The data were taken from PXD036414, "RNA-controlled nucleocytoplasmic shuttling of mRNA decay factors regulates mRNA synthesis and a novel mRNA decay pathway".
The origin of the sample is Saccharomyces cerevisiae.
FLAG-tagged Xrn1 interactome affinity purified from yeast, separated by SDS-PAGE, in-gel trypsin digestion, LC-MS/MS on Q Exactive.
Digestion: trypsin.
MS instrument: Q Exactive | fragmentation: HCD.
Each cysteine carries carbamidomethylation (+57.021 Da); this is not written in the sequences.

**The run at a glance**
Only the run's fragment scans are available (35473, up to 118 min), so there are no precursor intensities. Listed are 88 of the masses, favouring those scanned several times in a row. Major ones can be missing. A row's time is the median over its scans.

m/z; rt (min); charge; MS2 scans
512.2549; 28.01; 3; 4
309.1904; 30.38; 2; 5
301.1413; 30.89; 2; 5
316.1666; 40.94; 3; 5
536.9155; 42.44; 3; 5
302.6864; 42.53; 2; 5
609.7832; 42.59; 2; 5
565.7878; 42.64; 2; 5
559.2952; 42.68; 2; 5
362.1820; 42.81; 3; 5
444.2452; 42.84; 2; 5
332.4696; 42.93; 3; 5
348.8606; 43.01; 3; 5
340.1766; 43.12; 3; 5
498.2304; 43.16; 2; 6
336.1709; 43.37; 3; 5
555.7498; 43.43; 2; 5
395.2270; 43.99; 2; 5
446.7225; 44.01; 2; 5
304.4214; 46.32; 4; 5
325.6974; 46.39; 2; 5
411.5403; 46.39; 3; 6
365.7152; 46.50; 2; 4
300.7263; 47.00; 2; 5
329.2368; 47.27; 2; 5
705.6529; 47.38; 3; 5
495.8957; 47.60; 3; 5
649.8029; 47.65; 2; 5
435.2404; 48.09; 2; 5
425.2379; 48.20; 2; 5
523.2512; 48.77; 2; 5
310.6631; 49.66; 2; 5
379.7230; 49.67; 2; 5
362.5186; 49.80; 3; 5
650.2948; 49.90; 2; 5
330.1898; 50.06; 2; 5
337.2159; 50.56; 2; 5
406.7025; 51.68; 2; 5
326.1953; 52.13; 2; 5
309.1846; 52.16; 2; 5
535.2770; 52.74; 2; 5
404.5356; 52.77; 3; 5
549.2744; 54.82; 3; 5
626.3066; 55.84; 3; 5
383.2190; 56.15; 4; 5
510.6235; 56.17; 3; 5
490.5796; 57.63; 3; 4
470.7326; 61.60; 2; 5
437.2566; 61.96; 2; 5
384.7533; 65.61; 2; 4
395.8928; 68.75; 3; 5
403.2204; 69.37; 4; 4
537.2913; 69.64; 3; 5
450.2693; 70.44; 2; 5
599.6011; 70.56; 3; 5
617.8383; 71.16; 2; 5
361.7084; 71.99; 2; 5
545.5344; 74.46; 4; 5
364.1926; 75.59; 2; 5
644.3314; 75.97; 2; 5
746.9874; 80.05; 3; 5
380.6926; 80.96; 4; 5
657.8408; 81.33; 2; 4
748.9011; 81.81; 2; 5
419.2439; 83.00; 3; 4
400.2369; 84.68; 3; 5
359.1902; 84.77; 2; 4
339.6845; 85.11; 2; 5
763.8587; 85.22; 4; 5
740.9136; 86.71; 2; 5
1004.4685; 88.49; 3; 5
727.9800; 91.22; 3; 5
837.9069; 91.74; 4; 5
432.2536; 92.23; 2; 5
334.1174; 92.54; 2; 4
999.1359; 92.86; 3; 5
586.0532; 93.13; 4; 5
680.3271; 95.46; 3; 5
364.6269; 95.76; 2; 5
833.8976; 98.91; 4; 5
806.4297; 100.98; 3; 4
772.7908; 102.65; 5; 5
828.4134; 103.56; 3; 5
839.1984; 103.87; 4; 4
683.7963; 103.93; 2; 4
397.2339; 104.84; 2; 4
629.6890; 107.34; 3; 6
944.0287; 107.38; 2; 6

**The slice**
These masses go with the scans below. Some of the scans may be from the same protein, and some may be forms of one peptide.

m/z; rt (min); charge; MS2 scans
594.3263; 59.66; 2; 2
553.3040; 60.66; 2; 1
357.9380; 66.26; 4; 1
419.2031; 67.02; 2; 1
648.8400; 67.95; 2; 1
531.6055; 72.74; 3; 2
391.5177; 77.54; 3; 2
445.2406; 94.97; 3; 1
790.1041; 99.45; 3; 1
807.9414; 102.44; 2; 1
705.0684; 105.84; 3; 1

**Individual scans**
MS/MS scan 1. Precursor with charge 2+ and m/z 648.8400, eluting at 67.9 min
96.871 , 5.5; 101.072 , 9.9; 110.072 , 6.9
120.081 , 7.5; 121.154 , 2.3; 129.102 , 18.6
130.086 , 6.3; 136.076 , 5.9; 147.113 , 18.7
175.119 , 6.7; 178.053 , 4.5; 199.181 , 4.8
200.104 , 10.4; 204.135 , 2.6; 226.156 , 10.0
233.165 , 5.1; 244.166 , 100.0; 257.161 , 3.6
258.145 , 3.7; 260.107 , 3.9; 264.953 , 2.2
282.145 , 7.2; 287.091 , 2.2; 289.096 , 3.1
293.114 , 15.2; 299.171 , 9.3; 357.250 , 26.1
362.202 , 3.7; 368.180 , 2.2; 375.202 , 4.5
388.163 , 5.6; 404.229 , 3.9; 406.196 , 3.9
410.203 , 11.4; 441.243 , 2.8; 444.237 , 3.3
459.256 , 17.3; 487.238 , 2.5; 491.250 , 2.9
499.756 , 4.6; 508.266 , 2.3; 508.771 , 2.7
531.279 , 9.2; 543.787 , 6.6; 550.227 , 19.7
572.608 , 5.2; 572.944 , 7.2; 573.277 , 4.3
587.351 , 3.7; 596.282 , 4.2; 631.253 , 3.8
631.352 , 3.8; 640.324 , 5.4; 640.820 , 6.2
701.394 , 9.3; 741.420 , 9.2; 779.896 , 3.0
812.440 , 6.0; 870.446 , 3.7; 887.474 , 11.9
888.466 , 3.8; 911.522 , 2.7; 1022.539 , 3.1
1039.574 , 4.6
Fragment assignments: y1+ +K at 147.11; y3+ +SQ at 362.20; y4+ +P at 459.26; y5+ +K at 587.35; y6+ +N at 701.39; y7+ +W at 887.47; y7++ at 444.24; y8++ +Q at 508.27; y9++ +A at 543.79; b3+ +[Gln->pyro-Glu]-QVA at 282.15; b4+ +Q at 410.20; b5+ +W at 596.28; y1-H2O+ at 129.10; y1-NH3+ at 130.09; y2-H2O+ at 257.16; y2-NH3+ at 258.15; y4-H2O+ at 441.24; y7-NH3+ at 870.45; y8-NH3++ at 499.76; precursor-NH3++ at 640.32; int VAQ at 299.17; imm(Q) at 101.07; y8++ M+1 at 508.77; precursor-NH3++ M+1 at 640.82
Proposed peptides: {"[Gln->pyro-Glu]-QVAQWNKPSQK": "high, 99%"}

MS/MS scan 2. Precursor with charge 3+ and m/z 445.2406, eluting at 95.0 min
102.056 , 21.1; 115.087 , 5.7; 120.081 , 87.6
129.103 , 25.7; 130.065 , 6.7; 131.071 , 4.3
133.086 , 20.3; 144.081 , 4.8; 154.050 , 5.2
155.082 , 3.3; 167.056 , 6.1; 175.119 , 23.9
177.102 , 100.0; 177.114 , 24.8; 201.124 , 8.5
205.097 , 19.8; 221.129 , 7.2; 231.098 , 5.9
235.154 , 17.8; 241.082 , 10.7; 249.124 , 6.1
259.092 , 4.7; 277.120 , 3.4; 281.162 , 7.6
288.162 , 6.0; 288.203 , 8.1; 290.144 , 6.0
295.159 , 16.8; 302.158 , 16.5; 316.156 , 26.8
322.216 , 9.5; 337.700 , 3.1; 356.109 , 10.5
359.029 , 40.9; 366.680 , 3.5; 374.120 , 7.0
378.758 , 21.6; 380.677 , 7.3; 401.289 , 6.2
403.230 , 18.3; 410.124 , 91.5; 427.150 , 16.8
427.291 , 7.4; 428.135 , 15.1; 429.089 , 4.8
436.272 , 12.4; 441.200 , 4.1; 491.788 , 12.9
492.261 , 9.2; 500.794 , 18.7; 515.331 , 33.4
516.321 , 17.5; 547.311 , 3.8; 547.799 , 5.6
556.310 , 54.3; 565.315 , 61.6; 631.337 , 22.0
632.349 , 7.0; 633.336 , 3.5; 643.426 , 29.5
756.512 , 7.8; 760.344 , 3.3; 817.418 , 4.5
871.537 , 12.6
Fragment assignments: y1+ +R at 175.12; y2+ +I at 288.20; y3+ +I at 401.29; y4+ +N at 515.33; y5+ +K at 643.43; y5++ at 322.22; y6+ +I at 756.51; y6++ at 378.76; y7+ +D at 871.54; y7++ at 436.27; y8++ +E at 500.79; y9++ +E at 565.32; b2+ +GF at 205.10; y8-H2O++ at 491.79; y9-H2O++ at 556.31; a2+ at 177.10; int EE-CO at 231.10; int EE-H2O at 241.08; int FE-CO at 249.12; int EE at 259.09; int FE at 277.12; int EED-H2O at 356.11; int EED at 374.12; imm(E) at 102.06; imm(F) at 120.08
Proposed peptides: {"GFEEDIKNIIR": "high, 99%"}

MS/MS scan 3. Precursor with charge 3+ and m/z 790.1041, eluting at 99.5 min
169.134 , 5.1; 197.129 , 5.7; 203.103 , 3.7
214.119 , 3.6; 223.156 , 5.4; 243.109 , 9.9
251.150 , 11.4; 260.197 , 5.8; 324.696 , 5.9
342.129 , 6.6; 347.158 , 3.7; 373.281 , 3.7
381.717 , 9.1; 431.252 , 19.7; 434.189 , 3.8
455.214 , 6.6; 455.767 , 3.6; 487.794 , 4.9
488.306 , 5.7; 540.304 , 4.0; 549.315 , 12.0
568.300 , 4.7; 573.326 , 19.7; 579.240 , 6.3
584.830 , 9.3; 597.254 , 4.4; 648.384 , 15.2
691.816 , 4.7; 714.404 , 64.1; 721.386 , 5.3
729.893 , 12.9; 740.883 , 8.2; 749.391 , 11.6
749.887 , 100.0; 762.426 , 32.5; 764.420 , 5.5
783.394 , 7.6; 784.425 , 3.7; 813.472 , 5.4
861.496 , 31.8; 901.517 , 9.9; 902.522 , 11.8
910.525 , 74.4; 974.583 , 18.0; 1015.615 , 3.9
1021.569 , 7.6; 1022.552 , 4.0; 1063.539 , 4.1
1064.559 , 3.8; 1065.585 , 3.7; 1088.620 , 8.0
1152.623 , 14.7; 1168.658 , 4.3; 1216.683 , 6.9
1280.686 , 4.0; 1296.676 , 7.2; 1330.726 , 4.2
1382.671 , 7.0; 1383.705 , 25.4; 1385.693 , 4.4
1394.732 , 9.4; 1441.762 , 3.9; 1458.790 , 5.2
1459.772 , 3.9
Fragment assignments: y2+ +IK at 260.20; y3+ +L at 373.28; y4+ +D at 488.31; y6+ +PE at 714.40; y7+ +V at 813.47; y8+ +P at 910.53; y8++ at 455.77; y10+ +NQ at 1152.62; y12+ +GA at 1280.69; y13+ +N at 1394.73; b2+ +HL at 251.15; b6+ at 549.32; b7+ +V at 648.38; b7++ at 324.70; b8+ +N at 762.43; b8++ at 381.72; b9+ +V at 861.50; b9++ at 431.25; b10+ +L at 974.58; b10++ at 487.79; b11+ +N at 1088.62; b12++ +G at 573.33; b13+ +A at 1216.68; b14+ +N at 1330.73; b15+ +Q at 1458.79; b15++ at 729.89; y10-NH3++ at 568.30; b15-NH3+ at 1441.76; b15-NH3++ at 721.39; a2+ at 223.16; precursor-NH3+++ at 784.43; int PV-CO at 169.13; int PV at 197.13; int VN at 214.12; int NQ at 243.11; int PED at 342.13; int PEDL at 455.21
Proposed peptides: {"HLAGGLVNVLNGANQPVPEDLIK": "high, 99%"}

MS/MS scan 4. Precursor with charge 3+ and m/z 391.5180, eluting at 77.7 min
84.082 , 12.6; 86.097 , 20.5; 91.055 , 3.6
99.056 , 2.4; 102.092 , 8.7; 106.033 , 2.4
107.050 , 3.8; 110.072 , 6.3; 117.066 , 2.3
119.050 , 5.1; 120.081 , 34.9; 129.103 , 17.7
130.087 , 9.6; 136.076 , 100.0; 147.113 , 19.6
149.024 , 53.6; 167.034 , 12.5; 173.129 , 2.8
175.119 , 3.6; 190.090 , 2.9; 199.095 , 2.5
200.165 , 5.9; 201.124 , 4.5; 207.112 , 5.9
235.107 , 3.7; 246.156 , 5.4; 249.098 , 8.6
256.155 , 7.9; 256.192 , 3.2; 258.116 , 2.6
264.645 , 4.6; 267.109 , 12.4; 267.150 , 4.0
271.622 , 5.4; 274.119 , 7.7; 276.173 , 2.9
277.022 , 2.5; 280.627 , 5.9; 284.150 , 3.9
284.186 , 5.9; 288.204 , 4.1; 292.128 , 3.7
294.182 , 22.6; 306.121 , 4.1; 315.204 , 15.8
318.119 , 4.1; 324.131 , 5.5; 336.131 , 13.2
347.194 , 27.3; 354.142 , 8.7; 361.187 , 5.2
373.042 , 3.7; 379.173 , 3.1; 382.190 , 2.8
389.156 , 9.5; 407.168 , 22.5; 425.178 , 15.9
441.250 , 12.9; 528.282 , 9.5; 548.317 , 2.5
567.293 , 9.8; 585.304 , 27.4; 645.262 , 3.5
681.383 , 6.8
Fragment assignments: y1+ +K at 147.11; y2+ +F at 294.18; y3+ +F at 441.25; y4+ +S at 528.28; y4++ at 264.65; y5+ +G at 585.30; b2+ +EH at 267.11; b3+ +S at 354.14; b4+ +A at 425.18; b6+ +YG at 645.26; y1-H2O+ at 129.10; y1-NH3+ at 130.09; y2-H2O+ at 276.17; y5-H2O+ at 567.29; y5-H2O++ at 284.15; b2-H2O+ at 249.10; b3-H2O+ at 336.13; b4-H2O+ at 407.17; int AY-CO at 207.11; int AY at 235.11; int AYG at 292.13; imm(K-NH3) at 84.08; imm(H) at 110.07; imm(F) at 120.08; imm(Y) at 136.08
Proposed peptides: {"EHSAYGSFFK": "high, 99%"}

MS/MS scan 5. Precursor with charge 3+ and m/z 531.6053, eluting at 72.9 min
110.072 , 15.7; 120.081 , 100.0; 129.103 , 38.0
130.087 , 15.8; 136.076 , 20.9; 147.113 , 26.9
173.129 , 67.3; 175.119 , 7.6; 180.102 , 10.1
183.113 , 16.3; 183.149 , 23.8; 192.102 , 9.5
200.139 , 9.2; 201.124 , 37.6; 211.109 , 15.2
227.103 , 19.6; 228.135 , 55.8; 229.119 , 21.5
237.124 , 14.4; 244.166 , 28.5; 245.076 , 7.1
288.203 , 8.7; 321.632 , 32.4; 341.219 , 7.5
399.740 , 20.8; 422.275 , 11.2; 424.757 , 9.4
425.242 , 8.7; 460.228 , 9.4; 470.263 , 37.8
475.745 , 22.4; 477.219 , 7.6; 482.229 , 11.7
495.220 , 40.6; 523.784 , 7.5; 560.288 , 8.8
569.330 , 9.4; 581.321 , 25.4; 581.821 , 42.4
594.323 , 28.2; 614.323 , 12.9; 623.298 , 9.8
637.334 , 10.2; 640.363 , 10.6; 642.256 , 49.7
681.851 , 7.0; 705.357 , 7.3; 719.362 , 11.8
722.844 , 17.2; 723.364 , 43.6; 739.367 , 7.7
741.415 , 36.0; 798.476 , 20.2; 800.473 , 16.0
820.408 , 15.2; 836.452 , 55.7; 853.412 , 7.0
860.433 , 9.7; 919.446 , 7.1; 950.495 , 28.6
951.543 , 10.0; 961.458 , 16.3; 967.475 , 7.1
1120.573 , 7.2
Fragment assignments: y1+ +K at 147.11; y2+ +P at 244.17; y4+ +PE at 470.26; y5+ +V at 569.33; y6+ +A at 640.36; y7+ +T at 741.42; b4+ at 495.22; b5+ +M[Oxidation] at 642.26; b5++ at 321.63; b8++ +PLT at 477.22; y1-H2O+ at 129.10; y1-NH3+ at 130.09; y13-H2O++ at 719.36; imm(H) at 110.07
Proposed peptides: {"HEEVM[Oxidation]PLTAVPEPK": "high, 99%"}

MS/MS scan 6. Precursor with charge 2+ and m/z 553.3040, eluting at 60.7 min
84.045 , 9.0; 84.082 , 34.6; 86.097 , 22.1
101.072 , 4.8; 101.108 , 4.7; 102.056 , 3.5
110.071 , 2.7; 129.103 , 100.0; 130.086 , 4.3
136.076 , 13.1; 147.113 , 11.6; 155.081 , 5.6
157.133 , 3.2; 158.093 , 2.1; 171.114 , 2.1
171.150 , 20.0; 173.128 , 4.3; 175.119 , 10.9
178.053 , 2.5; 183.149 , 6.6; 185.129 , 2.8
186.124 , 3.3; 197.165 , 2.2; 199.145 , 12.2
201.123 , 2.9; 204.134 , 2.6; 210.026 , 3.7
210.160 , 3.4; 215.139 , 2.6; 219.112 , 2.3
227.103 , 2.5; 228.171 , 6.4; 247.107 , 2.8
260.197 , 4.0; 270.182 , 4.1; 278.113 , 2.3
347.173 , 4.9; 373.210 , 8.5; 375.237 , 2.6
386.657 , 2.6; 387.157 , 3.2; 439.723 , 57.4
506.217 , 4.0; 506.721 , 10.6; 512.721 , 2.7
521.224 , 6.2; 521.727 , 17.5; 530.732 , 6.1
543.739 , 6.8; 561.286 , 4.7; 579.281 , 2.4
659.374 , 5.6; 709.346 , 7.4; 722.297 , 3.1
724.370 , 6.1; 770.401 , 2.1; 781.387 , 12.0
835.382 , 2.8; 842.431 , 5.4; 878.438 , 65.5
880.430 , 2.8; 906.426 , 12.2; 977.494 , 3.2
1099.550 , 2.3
Fragment assignments: y1+ +R at 175.12; y3+ +SI at 375.24; y6+ +YGE at 724.37; y7+ +G at 781.39; y8+ +P at 878.44; y8++ at 439.72; b2+ +KV at 228.17; y1-NH3+ at 158.09; b2-H2O+ at 210.16; a1+ at 101.11; int GYG at 278.11; imm(E-H2O) at 84.05; imm(K-NH3) at 84.08; imm(L/I) at 86.10; imm(E) at 102.06; imm(Y) at 136.08
Proposed peptides: {"KVPGYGESIR": "high, 99%"}

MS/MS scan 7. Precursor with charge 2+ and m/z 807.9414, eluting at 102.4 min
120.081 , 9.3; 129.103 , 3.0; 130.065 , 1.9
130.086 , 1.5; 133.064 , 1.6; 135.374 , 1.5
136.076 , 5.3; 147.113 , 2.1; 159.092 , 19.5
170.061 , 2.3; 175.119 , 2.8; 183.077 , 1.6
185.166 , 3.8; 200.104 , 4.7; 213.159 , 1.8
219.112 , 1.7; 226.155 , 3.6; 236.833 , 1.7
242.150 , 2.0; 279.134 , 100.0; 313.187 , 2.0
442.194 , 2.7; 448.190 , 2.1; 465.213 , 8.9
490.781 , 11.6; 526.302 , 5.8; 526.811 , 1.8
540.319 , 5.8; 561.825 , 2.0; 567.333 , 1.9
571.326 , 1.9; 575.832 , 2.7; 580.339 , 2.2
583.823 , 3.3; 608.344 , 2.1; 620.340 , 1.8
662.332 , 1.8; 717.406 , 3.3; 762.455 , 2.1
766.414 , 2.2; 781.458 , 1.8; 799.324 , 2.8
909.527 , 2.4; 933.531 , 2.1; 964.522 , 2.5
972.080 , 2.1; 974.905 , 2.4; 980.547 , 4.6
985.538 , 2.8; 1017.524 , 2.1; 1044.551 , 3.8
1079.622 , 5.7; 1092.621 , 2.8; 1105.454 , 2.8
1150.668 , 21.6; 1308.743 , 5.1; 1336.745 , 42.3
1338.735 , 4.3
Fragment assignments: y2+ +PY at 279.13; y3+ +W at 465.21; y9+ at 1044.55; b5+ at 571.33; b7+ +PI at 781.46; b8+ +Q at 909.53; b9+ +A at 980.55; b9++ at 490.78; b10+ +V at 1079.62; b10++ at 540.32; b11+ +A at 1150.67; b11++ at 575.83; b12+ +W at 1336.75; b13++ +P at 717.41; a12+ at 1308.74; int QA at 200.10; int PK at 226.16; int IQ at 242.15; int IQA at 313.19; int PTPIQA at 608.34; imm(F) at 120.08; imm(Y) at 136.08; imm(W) at 159.09
Proposed peptides: {"FPKPTPIQAVAWPY": "high, 99%"}

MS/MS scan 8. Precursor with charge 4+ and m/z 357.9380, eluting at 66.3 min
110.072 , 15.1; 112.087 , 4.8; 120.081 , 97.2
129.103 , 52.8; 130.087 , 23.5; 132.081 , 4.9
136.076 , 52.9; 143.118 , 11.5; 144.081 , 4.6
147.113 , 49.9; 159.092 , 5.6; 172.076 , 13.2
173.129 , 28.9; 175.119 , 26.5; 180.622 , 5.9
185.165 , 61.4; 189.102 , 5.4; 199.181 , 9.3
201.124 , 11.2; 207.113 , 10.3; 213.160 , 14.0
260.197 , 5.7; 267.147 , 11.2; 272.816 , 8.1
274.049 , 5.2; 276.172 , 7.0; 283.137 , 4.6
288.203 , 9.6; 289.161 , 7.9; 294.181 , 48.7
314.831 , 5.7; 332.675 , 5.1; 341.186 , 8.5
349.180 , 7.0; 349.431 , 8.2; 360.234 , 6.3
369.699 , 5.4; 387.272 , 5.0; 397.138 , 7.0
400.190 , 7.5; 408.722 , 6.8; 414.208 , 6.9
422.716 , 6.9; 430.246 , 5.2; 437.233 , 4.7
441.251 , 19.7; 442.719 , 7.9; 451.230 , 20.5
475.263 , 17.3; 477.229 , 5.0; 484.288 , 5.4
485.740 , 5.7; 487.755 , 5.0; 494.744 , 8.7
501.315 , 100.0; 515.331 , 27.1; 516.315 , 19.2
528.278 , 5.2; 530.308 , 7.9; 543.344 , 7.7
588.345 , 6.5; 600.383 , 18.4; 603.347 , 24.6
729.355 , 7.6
Relative to scan 4, the neutral mass is about 256.19 Da heavier. Shared peaks include that scan's y1+, y2+, y3+ and y4+.
Fragment assignments: y1+ +K at 147.11; y2+ +F at 294.18; y3+ +F at 441.25; y4+ +S at 528.28; b2++ +KK at 129.10; b6++ at 341.19; b7++ +Y at 422.72; b8++ +G at 451.23; b9++ +S at 494.74; y1-NH3+ at 130.09; y2-H2O+ at 276.17; b6-NH3++ at 332.68; b7-NH3++ at 414.21; b8-NH3++ at 442.72; b9-H2O++ at 485.74; imm(H) at 110.07; imm(F) at 120.08; imm(Y) at 136.08
Proposed peptides: {"KKEHSAYGSFFK": "high, 99%"}

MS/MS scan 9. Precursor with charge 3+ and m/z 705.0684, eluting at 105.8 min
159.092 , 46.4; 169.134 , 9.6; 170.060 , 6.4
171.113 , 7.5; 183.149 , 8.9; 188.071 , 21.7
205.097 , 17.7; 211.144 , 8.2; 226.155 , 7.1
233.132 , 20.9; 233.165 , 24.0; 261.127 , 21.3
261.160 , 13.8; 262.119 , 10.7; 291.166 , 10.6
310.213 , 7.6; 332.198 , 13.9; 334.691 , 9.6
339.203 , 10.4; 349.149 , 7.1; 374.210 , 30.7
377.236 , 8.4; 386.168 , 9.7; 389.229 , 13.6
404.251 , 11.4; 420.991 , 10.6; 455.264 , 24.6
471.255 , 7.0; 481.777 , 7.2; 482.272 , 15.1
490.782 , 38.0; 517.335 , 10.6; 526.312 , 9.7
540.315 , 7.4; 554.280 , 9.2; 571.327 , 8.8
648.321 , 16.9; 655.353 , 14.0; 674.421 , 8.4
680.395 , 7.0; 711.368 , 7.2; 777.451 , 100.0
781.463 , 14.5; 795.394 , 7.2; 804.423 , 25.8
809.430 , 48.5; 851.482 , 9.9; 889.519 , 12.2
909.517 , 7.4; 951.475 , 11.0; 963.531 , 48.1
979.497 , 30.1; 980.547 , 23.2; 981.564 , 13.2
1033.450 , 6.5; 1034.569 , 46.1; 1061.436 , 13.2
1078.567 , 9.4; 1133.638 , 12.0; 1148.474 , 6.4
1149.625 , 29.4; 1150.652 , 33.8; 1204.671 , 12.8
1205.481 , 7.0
Relative to scan 7, this peptide measures about 498.32 Da heavier. Shared peaks include that scan's b5+, b7+, b8+, b9+, b9++, b10++ and b11+. Shifted by that mass: that scan's y2+ to 777.45 (y7+ here), y3+ to 963.53 (y8+ here).
Fragment assignments: y3+ +SGK at 291.17; y4+ +L at 404.25; y5+ +L at 517.34; y6+ +Y at 680.40; y7+ +P at 777.45; y7++ at 389.23; y8+ +W at 963.53; y8++ at 482.27; y9+ +A at 1034.57; y10+ +V at 1133.64; y11+ +A at 1204.67; b5+ at 571.33; b6++ +P at 334.69; b7+ +I at 781.46; b8+ +Q at 909.52; b8++ at 455.26; b9+ +A at 980.55; b9++ at 490.78; b10++ +V at 540.32; b11+ +A at 1150.65; b9-H2O++ at 481.78; int AV at 171.11; int PI-CO at 183.15; int PI at 211.14; int PK at 226.16; int PIQ at 339.20; int PYL at 374.21; imm(W) at 159.09
Proposed peptides: {"FPKPTPIQAVAWPYLLSGK": "high, 99%"}

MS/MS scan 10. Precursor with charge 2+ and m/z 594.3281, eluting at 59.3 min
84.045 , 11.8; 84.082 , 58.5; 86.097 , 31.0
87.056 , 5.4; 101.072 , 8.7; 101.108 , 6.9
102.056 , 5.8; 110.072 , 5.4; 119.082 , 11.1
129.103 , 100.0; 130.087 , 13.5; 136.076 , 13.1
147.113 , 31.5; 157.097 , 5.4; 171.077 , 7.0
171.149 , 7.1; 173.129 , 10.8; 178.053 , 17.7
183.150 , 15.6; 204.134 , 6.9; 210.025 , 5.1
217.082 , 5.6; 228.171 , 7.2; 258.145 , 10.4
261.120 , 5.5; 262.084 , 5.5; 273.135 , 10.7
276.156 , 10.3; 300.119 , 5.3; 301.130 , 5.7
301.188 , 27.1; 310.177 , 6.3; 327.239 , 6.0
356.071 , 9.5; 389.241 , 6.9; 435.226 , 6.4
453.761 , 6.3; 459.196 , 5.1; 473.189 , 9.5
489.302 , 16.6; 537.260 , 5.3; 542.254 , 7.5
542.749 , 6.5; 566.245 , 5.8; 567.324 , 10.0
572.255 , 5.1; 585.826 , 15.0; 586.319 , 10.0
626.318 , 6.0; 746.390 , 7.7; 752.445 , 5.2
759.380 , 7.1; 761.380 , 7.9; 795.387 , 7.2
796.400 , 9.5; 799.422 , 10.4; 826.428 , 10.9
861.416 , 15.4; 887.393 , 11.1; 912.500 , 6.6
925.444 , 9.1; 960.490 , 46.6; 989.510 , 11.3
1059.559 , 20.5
Fragment assignments: y1+ +K at 147.11; y2+ +E at 276.16; y3+ +I at 389.24; y6+ +EEV at 746.39; y7+ +D at 861.42; y8+ +V at 960.49; y9+ +V at 1059.56; b2+ +KV at 228.17; b3+ +V at 327.24; b7+ at 799.42; b8+ +I at 912.50; y1-H2O+ at 129.10; y1-NH3+ at 130.09; y2-H2O+ at 258.15; a1+ at 101.11; int VDEE at 473.19; imm(E-H2O) at 84.05; imm(K-NH3) at 84.08; imm(L/I) at 86.10; imm(E) at 102.06
Proposed peptides: {"KVVDEEVIEK": "high, 99%"}

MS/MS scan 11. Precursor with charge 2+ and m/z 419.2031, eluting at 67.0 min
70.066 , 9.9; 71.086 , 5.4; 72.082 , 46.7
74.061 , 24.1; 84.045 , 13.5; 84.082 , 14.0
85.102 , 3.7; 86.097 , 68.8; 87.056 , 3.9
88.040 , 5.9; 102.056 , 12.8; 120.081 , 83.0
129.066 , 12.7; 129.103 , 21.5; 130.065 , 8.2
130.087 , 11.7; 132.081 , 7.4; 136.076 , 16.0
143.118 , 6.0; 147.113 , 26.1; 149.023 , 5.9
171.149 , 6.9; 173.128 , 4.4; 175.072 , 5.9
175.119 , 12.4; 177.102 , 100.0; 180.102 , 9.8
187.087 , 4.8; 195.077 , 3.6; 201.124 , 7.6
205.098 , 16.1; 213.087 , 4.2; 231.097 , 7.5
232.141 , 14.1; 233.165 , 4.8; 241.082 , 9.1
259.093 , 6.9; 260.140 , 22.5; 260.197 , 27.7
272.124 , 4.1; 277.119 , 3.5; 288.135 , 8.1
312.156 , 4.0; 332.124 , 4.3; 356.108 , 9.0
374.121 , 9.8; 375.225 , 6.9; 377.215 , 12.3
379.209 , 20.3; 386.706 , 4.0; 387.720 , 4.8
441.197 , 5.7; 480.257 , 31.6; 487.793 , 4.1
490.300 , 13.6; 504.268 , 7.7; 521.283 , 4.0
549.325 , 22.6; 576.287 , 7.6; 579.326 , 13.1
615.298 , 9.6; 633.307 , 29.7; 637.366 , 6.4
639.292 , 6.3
Compared with scan 2, the neutral mass is about 496.31 Da lighter. Recurring here: that scan's b2+. Shifted by that mass: scan 2's y5+ to 147.11 (y1+ here), y6+ to 260.20 (y2+ here), y7+ to 375.23 (y3+ here).
Fragment assignments: y1+ +K at 147.11; y2+ +I at 260.20; y3+ +D at 375.23; y4+ +E at 504.27; y5+ +E at 633.31; b2+ +GF at 205.10; y1-H2O+ at 129.10; y1-NH3+ at 130.09; y5-H2O+ at 615.30; b2-H2O+ at 187.09; a2+ at 177.10; int EE-CO at 231.10; int EE-H2O at 241.08; int EE at 259.09; int FE at 277.12; int EED-H2O at 356.11; int EED at 374.12; imm(E-H2O) at 84.05; imm(K-NH3) at 84.08; imm(L/I) at 86.10; imm(D) at 88.04; imm(E) at 102.06; imm(F) at 120.08
Proposed peptides: {"GFEEDIK": "high, 98%"}

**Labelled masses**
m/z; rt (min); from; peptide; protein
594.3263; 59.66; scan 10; KVVDEEVIEK; DBP3
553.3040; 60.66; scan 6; KVPGYGESIR; ERB1
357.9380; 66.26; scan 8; KKEHSAYGSFFK; DBP3
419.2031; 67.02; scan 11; GFEEDIK; DBP3
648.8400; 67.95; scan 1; [Gln->pyro-Glu]-QVAQWNKPSQK; ERB1
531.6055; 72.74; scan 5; HEEVM[Oxidation]PLTAVPEPK; ERB1
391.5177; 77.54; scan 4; EHSAYGSFFK; DBP3
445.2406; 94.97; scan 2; GFEEDIKNIIR; DBP3
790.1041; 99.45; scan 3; HLAGGLVNVLNGANQPVPEDLIK; DBP3
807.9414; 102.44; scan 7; FPKPTPIQAVAWPY; DBP3
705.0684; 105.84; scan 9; FPKPTPIQAVAWPYLLSGK; DBP3

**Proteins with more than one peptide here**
- Scans 1, 5 and 6: 3 peptides of Ribosome biogenesis protein ERB1 (ERB1, Q04660). These scans cover residues 250-263, 376-385 and 571-581 of its 807 residues.
- Scans 2, 3, 4, 7, 8, 9, 10 and 11: 8 peptides of ATP-dependent RNA helicase DBP3 (DBP3, P20447). These scans cover residues 12-21, 132-150, 271-281, 469-491 and 498-509 of its 523 residues.